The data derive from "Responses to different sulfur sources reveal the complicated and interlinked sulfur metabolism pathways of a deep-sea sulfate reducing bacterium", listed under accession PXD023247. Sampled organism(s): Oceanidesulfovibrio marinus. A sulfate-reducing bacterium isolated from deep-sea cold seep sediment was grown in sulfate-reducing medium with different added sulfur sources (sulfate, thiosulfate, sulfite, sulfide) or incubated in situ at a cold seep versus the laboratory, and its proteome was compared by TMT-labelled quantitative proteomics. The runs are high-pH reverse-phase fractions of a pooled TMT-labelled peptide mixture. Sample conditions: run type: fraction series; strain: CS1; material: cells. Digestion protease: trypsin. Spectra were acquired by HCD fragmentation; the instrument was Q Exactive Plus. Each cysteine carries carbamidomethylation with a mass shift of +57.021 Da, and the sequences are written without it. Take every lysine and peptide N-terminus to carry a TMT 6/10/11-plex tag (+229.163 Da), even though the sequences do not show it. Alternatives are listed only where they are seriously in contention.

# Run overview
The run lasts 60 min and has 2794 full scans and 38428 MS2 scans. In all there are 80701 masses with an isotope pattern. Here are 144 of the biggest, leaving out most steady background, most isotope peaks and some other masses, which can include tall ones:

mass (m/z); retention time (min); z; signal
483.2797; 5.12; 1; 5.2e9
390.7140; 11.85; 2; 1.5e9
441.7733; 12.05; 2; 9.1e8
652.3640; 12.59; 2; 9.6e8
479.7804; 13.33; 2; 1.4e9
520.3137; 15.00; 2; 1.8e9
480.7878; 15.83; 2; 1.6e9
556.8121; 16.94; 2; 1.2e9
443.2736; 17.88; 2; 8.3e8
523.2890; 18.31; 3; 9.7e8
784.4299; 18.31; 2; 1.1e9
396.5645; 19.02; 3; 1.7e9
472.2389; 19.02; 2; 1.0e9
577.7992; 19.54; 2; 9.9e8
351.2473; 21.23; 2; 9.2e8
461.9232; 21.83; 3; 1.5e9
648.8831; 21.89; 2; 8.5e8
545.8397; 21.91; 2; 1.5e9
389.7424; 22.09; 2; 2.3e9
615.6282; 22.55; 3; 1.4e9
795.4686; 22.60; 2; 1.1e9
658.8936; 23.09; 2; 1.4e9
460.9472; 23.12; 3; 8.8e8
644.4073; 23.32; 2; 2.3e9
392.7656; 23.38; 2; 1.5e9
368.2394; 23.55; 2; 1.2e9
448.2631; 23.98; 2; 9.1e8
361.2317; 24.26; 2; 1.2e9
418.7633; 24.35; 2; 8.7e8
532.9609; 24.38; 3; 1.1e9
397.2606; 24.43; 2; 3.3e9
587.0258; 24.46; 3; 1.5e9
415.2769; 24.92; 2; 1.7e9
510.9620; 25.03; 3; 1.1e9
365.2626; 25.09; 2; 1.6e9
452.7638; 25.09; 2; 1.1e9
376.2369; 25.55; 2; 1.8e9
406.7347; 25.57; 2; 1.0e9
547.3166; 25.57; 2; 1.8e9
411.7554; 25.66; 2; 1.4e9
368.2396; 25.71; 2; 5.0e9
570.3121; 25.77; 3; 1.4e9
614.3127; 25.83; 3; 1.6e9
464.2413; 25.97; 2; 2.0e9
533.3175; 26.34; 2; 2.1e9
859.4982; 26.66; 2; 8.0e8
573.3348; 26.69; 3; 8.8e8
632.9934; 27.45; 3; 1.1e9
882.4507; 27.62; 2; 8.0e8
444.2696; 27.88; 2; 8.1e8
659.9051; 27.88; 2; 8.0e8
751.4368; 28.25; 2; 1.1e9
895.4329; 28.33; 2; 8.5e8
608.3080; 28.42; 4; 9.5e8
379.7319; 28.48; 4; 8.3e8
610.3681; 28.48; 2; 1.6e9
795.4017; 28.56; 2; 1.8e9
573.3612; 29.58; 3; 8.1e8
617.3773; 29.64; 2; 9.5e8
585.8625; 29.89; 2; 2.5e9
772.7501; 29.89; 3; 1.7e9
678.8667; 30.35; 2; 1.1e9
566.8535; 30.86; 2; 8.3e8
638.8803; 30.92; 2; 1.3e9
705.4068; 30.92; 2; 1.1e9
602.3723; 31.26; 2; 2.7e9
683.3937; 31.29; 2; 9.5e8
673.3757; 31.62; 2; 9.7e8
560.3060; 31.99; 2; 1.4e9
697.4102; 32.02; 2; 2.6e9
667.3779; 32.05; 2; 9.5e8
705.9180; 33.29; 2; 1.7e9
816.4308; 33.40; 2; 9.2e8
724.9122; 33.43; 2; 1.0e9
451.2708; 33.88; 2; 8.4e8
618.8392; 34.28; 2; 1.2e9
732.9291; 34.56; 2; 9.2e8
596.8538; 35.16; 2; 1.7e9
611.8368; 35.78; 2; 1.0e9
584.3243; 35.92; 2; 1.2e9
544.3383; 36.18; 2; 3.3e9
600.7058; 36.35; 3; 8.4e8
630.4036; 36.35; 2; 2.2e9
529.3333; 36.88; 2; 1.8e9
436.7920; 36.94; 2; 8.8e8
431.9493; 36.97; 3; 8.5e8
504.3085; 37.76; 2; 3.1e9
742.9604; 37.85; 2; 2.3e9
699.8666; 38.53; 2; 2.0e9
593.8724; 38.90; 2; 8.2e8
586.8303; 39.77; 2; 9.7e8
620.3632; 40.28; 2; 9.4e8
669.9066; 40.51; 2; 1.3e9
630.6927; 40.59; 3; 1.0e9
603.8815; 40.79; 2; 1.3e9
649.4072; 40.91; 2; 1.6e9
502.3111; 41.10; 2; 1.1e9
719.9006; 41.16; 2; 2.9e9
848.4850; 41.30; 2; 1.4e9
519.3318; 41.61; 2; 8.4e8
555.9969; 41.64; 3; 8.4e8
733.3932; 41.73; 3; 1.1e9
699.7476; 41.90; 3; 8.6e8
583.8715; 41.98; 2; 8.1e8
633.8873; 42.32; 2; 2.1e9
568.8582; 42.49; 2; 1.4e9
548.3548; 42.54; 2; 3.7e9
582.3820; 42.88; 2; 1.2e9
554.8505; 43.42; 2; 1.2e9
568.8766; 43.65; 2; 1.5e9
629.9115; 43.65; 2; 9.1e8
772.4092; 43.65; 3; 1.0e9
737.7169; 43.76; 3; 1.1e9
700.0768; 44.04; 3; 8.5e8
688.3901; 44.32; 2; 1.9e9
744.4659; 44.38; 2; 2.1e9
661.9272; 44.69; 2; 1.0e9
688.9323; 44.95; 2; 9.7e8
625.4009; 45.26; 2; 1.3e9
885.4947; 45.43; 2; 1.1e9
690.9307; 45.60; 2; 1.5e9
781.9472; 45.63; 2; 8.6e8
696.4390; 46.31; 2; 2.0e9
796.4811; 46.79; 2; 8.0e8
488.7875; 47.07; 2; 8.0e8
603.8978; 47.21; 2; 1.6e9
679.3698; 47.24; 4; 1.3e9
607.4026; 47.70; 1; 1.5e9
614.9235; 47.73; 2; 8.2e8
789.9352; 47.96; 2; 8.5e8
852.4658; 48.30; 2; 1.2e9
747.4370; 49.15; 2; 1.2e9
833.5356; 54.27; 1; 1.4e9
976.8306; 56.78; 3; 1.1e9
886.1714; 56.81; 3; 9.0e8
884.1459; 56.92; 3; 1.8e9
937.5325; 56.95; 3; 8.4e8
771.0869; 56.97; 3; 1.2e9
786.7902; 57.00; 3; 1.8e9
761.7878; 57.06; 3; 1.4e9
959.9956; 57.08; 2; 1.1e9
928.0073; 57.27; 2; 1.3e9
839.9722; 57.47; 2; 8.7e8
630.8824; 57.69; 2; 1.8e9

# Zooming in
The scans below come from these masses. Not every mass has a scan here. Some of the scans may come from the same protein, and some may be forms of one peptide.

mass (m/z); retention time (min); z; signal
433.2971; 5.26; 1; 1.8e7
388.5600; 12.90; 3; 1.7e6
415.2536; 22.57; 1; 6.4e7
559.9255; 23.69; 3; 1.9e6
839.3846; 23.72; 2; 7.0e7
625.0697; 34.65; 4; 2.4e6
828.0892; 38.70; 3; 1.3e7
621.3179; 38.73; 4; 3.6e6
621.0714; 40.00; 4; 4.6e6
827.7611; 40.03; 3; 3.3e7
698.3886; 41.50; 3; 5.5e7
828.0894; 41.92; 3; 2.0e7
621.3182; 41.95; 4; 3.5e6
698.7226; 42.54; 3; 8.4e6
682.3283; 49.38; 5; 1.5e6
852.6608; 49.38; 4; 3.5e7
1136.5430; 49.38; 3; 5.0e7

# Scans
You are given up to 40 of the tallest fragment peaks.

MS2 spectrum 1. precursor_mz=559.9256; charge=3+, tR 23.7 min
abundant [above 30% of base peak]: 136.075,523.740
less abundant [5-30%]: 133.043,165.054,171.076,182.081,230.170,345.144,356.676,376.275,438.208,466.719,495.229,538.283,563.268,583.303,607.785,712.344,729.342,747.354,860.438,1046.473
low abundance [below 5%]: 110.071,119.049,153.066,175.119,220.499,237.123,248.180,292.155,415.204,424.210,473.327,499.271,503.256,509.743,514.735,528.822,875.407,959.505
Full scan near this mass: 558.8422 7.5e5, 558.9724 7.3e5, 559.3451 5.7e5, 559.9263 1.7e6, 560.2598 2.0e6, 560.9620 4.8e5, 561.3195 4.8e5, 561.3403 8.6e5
ID: HTDEYGGGVSTYY (near certain, 99%)
Peak identities: 182.081 = y1 | 345.144 = y2 | 583.303 = b3 | 292.155 = b3^2 | 712.344 = b4 | 356.676 = b4^2 | 875.407 = b5 | 438.208 = b5^2 | 466.719 = b6^2 | 495.229 = b7^2 | 1046.473 = b8 | 523.740 = b8^2 | 514.735 = b8-H2O^2 | 607.785 = b10-H2O^2 | 110.071 = imm H | 136.075 = imm Y | 230.170 = whole tag

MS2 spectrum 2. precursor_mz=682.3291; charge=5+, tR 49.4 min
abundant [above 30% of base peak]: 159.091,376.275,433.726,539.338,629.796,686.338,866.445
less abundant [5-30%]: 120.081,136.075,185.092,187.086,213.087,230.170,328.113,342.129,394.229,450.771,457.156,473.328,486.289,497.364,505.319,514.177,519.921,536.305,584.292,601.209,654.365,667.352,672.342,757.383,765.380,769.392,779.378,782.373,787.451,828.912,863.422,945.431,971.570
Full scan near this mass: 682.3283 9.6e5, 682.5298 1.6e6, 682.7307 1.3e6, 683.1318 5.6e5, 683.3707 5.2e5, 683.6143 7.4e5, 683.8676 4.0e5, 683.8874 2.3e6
ID: LLGSHSGCCGIWVSGPDEDWVPDDYK (very likely, 90%)
Peak identities: 376.275 = y1 | 539.338 = y2 | 654.365 = y3 | 769.392 = y4 | 866.445 = y5 | 433.726 = y5^2 | 629.796 = b10^2 | 686.338 = b11^2 | 779.378 = b12^2 | 828.912 = b13^2 | 863.422 = b14-H2O^2 | 185.092 = int. PD-CO | 213.087 = int. PD | 328.113 = int. PDD | 342.129 = int. PDE | 457.156 = int. PDED | 136.075 = imm Y | 159.091 = imm W | 230.170 = whole tag

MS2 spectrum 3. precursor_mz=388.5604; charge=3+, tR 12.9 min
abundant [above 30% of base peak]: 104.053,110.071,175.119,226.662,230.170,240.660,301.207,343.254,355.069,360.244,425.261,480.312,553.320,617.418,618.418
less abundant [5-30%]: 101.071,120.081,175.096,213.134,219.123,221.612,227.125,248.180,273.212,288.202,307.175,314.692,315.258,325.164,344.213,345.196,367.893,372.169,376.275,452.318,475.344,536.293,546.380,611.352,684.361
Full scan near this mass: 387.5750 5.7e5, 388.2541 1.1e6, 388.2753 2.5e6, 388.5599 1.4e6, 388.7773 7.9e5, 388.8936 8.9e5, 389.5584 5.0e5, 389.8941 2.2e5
ID: LHMQHIR (near certain, 99%)
Peak identities: 175.119 = y1 | 288.202 = y2 | 425.261 = y3 | 213.134 = y3^2 | 553.320 = y4 | 684.361 = y5 | 343.254 = b1 | 480.312 = b2 | 240.660 = b2^2 | 611.352 = b3 | 536.293 = y4-NH3 | 315.258 = a1 | 452.318 = a2 | 101.071 = imm Q | 104.053 = imm M | 110.071 = imm H | 230.170 = whole tag

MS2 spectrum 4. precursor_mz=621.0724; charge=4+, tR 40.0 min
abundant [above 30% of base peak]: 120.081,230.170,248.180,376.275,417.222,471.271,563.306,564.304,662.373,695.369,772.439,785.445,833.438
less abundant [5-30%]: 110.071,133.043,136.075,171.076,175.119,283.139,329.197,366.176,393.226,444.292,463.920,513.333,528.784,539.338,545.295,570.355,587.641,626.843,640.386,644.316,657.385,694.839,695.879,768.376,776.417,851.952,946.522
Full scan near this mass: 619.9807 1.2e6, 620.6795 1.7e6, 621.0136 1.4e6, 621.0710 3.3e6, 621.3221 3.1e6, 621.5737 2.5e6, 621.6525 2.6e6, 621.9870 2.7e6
ID: MTTVNGLFTCADGVGASGHK (near certain, 99%)
Peak identities: 376.275 = y1 | 513.333 = y2 | 570.355 = y3 | 657.385 = y4 | 329.197 = y4^2 | 785.445 = y6 | 393.226 = y6^2 | 471.271 = y8^2 | 528.784 = y9^2 | 564.304 = y10^2 | 644.316 = y11^2 | 694.839 = y12^2 | 768.376 = y13^2 | 563.306 = b3 | 662.373 = b4 | 776.417 = b5 | 833.438 = b6 | 946.522 = b7 | 545.295 = b3-H2O | 110.071 = imm H | 120.081 = imm F | 133.043 = imm C(cam) | 230.170 = whole tag

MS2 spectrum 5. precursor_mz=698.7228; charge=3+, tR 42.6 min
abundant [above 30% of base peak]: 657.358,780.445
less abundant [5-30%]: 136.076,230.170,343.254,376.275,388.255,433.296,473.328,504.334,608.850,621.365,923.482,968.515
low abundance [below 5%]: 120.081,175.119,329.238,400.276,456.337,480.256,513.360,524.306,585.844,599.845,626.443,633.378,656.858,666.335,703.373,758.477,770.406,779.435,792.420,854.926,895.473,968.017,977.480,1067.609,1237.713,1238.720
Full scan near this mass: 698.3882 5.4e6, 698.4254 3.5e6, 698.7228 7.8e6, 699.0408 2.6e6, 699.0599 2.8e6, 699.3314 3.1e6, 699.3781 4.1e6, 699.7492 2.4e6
ID: LIYRPYYN[Deamidated]FEAGK at M+1 (very likely, 90%)
Peak identities: 376.275 = y1 | 433.296 = y2 | 504.334 = y3 | 633.378 = y4 | 780.445 = y5 | 895.473 = y6 | 343.254 = b1 | 456.337 = b2 | 388.255 = b4^2 | 599.845 = b7^2 | 657.358 = b8^2 | 758.477 = b4-NH3 | 120.081 = imm F | 136.076 = imm Y | 230.170 = whole tag

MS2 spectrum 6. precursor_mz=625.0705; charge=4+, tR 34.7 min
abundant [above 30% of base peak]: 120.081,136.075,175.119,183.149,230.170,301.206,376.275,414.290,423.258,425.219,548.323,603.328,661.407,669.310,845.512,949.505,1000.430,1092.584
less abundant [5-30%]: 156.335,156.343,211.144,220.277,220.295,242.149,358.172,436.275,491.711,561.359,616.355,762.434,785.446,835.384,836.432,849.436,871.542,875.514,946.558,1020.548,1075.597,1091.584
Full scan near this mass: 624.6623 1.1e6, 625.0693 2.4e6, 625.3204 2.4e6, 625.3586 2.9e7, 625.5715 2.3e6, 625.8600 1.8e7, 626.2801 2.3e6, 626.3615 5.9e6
Relative to scan 4, this peptide measures about 15.99 Da heavier. The peaks in common include scan 4's y1 and y6. Shifted by that mass: scan 4's b6 to 849.436.
ID: M[Oxidation]TTVNGLFTCADGVGASGHK (toss-up, 60%); anything else (toss-up, 40%)
Peak identities: 376.275 = y1 | 785.446 = y6 | 849.436 = b6 | 1091.584 = b8-H2O | 120.081 = imm F | 230.170 = whole tag | 1092.584 = b8-H2O+i
Apparently also in the isolation window: M[Oxidation]EYPSM[Oxidation]PLLGDK [z=3] - 548.323 = y3 | 661.407 = y4 | 669.310 = b3 | 871.542 = y6 | 1000.430 = b6

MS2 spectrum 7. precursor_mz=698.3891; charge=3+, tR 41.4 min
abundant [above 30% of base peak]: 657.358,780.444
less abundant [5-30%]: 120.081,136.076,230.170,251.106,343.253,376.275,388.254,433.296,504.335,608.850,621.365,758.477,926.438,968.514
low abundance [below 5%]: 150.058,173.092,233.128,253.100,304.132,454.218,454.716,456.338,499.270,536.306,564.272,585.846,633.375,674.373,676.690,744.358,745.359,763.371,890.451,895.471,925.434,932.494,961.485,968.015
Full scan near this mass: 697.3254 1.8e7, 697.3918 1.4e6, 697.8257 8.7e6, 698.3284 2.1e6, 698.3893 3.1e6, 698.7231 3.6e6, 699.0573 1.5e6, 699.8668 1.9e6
ID: LIYRPYYN[Deamidated]FEAGK (near certain, 99%)
Peak identities: 376.275 = y1 | 433.296 = y2 | 504.335 = y3 | 633.375 = y4 | 780.444 = y5 | 895.471 = y6 | 343.253 = b1 | 456.338 = b2 | 388.254 = b4^2 | 657.358 = b8^2 | 758.477 = b4-NH3 | 120.081 = imm F | 136.076 = imm Y | 230.170 = whole tag

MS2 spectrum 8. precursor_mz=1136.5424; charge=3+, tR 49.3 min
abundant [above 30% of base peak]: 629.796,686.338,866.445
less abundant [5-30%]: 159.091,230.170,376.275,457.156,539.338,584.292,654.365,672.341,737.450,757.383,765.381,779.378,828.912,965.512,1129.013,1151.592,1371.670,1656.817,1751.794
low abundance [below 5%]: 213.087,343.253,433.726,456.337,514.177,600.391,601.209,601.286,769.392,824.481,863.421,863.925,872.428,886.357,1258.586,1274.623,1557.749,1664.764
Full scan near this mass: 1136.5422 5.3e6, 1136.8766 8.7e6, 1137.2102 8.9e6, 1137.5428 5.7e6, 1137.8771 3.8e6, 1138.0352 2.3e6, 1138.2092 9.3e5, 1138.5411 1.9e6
The same neutral mass as scan 2, in a different charge state and at about the same time. Shared peaks include scan 2's b12^2, b13^2, y1, y2, y3, y4, y5 and y5^2.
ID: LLGSHSGCCGIWVSGPDEDWVPDDYK (near certain, 99%)
Peak identities: 376.275 = y1 | 539.338 = y2 | 654.365 = y3 | 769.392 = y4 | 866.445 = y5 | 433.726 = y5^2 | 965.512 = y6 | 1151.592 = y7 | 1664.764 = y12 | 1751.794 = y13 | 343.253 = b1 | 456.337 = b2 | 600.391 = b4 | 737.450 = b5 | 824.481 = b6 | 601.286 = b9^2 | 1258.586 = b10 | 629.796 = b10^2 | 1371.670 = b11 | 686.338 = b11^2 | 1557.749 = b12 | 779.378 = b12^2 | 1656.817 = b13 | 828.912 = b13^2 | 872.428 = b14^2 | 1129.013 = b19^2 | 863.421 = b14-H2O^2 | 213.087 = int. PD | 457.156 = int. PDED | 159.091 = imm W | 230.170 = whole tag | 863.925 = b14-H2O^2+i

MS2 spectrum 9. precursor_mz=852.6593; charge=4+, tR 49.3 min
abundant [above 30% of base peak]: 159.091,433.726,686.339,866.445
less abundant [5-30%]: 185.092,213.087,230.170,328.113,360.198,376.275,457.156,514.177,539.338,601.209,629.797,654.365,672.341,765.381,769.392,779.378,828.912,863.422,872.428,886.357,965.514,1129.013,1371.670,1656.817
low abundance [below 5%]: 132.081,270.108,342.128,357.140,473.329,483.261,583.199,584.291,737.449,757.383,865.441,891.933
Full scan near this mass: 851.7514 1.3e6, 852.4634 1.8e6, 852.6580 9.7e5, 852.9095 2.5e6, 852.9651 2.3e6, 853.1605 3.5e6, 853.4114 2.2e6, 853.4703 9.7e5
Same neutral mass as scan 2, in a different charge state and at about the same time. Recurring here: that scan's b12^2, b13^2, y1, y2, y3, y4, y5 and y5^2.
ID: LLGSHSGCCGIWVSGPDEDWVPDDYK (near certain, 99%)
Peak identities: 376.275 = y1 | 539.338 = y2 | 654.365 = y3 | 769.392 = y4 | 866.445 = y5 | 433.726 = y5^2 | 965.514 = y6 | 483.261 = y6^2 | 737.449 = b5 | 629.797 = b10^2 | 1371.670 = b11 | 686.339 = b11^2 | 779.378 = b12^2 | 1656.817 = b13 | 828.912 = b13^2 | 872.428 = b14^2 | 1129.013 = b19^2 | 863.422 = b14-H2O^2 | 891.933 = b15-H2O^2 | 185.092 = int. PD-CO | 213.087 = int. PD | 270.108 = int. GPD | 328.113 = int. PDD | 342.128 = int. PDE | 357.140 = int. SGPD | 457.156 = int. PDED | 159.091 = imm W | 230.170 = whole tag

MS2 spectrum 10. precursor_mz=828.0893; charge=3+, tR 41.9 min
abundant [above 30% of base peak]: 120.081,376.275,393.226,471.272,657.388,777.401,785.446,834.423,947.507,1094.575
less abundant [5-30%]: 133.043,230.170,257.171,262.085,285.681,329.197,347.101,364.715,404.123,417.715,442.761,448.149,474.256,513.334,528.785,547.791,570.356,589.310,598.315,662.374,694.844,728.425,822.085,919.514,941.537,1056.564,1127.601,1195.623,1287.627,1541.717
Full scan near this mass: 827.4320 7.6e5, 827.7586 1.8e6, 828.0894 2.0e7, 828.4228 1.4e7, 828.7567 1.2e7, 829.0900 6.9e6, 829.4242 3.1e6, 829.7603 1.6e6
Against scan 4, the neutral mass is about 0.99 Da heavier. Recurring here: scan 4's y3, y4, y4^2, y6, y6^2, y8^2, y9^2 and y12^2. Moved by the same mass: scan 4's b5 to 777.401, b6 to 834.423, b7 to 947.507.
ID: MTTVN[Deamidated]GLFTCADGVGASGHK (near certain, 98%)
Peak identities: 376.275 = y1 | 513.334 = y2 | 257.171 = y2^2 | 570.356 = y3 | 285.681 = y3^2 | 657.388 = y4 | 329.197 = y4^2 | 728.425 = y5 | 364.715 = y5^2 | 785.446 = y6 | 393.226 = y6^2 | 442.761 = y7^2 | 941.537 = y8 | 471.272 = y8^2 | 1056.564 = y9 | 528.785 = y9^2 | 1127.601 = y10 | 1287.627 = y11 | 694.844 = y12^2 | 662.374 = b4 | 777.401 = b5 | 834.423 = b6 | 947.507 = b7 | 1094.575 = b8 | 1195.623 = b9 | 1541.717 = b12 | 919.514 = a7 | 822.085 = p-H2O^3 | 262.085 = int. TC | 347.101 = int. CAD | 404.123 = int. CADG | 448.149 = int. TCAD | 120.081 = imm F | 133.043 = imm C(cam) | 230.170 = whole tag

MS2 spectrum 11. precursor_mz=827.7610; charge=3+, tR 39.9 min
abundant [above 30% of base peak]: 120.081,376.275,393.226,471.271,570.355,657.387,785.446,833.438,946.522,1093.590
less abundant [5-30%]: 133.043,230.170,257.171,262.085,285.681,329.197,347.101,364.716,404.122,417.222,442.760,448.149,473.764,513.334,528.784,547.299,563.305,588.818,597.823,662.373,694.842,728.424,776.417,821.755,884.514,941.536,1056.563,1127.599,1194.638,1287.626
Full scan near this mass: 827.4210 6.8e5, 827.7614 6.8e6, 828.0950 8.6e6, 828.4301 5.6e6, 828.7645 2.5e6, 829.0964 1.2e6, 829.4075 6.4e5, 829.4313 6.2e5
The same neutral mass as scan 4, in a different charge state and at about the same time. Shared peaks include scan 4's y3, y4, y4^2, y6, y6^2, y8^2, y9^2 and y12^2.
ID: MTTVNGLFTCADGVGASGHK (near certain, 99%)
Peak identities: 376.275 = y1 | 513.334 = y2 | 257.171 = y2^2 | 570.355 = y3 | 285.681 = y3^2 | 657.387 = y4 | 329.197 = y4^2 | 728.424 = y5 | 364.716 = y5^2 | 785.446 = y6 | 393.226 = y6^2 | 884.514 = y7 | 442.760 = y7^2 | 941.536 = y8 | 471.271 = y8^2 | 1056.563 = y9 | 528.784 = y9^2 | 1127.599 = y10 | 1287.626 = y11 | 694.842 = y12^2 | 563.305 = b3 | 662.373 = b4 | 776.417 = b5 | 833.438 = b6 | 946.522 = b7 | 1093.590 = b8 | 1194.638 = b9 | 821.755 = p-H2O^3 | 262.085 = int. TC | 347.101 = int. CAD | 404.122 = int. CADG | 448.149 = int. TCAD | 120.081 = imm F | 133.043 = imm C(cam) | 230.170 = whole tag

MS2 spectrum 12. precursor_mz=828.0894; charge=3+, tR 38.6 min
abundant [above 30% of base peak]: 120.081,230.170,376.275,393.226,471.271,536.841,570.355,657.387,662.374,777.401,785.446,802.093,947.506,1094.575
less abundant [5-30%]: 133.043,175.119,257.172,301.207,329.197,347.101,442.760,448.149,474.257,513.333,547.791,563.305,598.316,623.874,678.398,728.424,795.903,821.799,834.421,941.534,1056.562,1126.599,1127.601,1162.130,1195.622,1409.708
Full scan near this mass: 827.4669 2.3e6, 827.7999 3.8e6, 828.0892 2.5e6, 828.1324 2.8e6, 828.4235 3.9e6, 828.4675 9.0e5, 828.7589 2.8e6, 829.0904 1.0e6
The same precursor as scan 10, but 3 min earlier. The peaks in common include that scan's y5, y6, y6^2, y7^2, y8, y8^2, y9 and y10.
ID: MTTVN[Deamidated]GLFTCADGVGASGHK (near certain, 99%)
Peak identities: 376.275 = y1 | 513.333 = y2 | 257.172 = y2^2 | 570.355 = y3 | 657.387 = y4 | 329.197 = y4^2 | 728.424 = y5 | 785.446 = y6 | 393.226 = y6^2 | 442.760 = y7^2 | 941.534 = y8 | 471.271 = y8^2 | 1056.562 = y9 | 1127.601 = y10 | 563.305 = b3 | 662.374 = b4 | 777.401 = b5 | 834.421 = b6 | 947.506 = b7 | 1094.575 = b8 | 1195.622 = b9 | 347.101 = int. CAD | 448.149 = int. TCAD | 120.081 = imm F | 133.043 = imm C(cam) | 230.170 = whole tag

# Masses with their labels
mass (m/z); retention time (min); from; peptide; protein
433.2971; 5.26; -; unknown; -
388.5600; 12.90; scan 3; LHMQHIR; Adenylyl-sulfate reductase subunit alpha (A0A6P1ZPA3)
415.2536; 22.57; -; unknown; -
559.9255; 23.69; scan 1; HTDEYGGGVSTYY; Adenylyl-sulfate reductase subunit alpha (A0A6P1ZPA3)
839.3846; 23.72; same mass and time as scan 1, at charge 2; HTDEYGGGVSTYY; Adenylyl-sulfate reductase subunit alpha (A0A6P1ZPA3)
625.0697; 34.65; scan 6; M[Oxidation]TTVNGLFTCADGVGASGHK (uncertain); Adenylyl-sulfate reductase subunit alpha (A0A6P1ZPA3), if the peptide is right
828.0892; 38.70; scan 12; MTTVN[Deamidated]GLFTCADGVGASGHK; Adenylyl-sulfate reductase subunit alpha (A0A6P1ZPA3)
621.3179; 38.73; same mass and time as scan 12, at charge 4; MTTVN[Deamidated]GLFTCADGVGASGHK; Adenylyl-sulfate reductase subunit alpha (A0A6P1ZPA3)
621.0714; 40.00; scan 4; MTTVNGLFTCADGVGASGHK; Adenylyl-sulfate reductase subunit alpha (A0A6P1ZPA3)
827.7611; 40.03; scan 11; MTTVNGLFTCADGVGASGHK; Adenylyl-sulfate reductase subunit alpha (A0A6P1ZPA3)
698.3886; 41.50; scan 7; LIYRPYYN[Deamidated]FEAGK; Adenylyl-sulfate reductase subunit alpha (A0A6P1ZPA3)
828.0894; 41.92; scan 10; MTTVN[Deamidated]GLFTCADGVGASGHK; Adenylyl-sulfate reductase subunit alpha (A0A6P1ZPA3)
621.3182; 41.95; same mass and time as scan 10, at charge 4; MTTVN[Deamidated]GLFTCADGVGASGHK; Adenylyl-sulfate reductase subunit alpha (A0A6P1ZPA3)
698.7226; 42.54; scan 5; LIYRPYYN[Deamidated]FEAGK at M+1; Adenylyl-sulfate reductase subunit alpha (A0A6P1ZPA3)
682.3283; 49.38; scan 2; LLGSHSGCCGIWVSGPDEDWVPDDYK; Adenylyl-sulfate reductase subunit alpha (A0A6P1ZPA3)
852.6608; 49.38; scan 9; LLGSHSGCCGIWVSGPDEDWVPDDYK; Adenylyl-sulfate reductase subunit alpha (A0A6P1ZPA3)
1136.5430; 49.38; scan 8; LLGSHSGCCGIWVSGPDEDWVPDDYK; Adenylyl-sulfate reductase subunit alpha (A0A6P1ZPA3)

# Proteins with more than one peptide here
- Scans 1, 2, 3, 4, 5, 7, 8, 9, 10, 11 and 12: 5 peptides of Adenylyl-sulfate reductase subunit alpha (DQK91_00230, A0A6P1ZPA3). These scans cover residues 414-439, 451-470, 510-522, 547-559 and 606-612 of its 664 residues. Scan 6 may belong here too.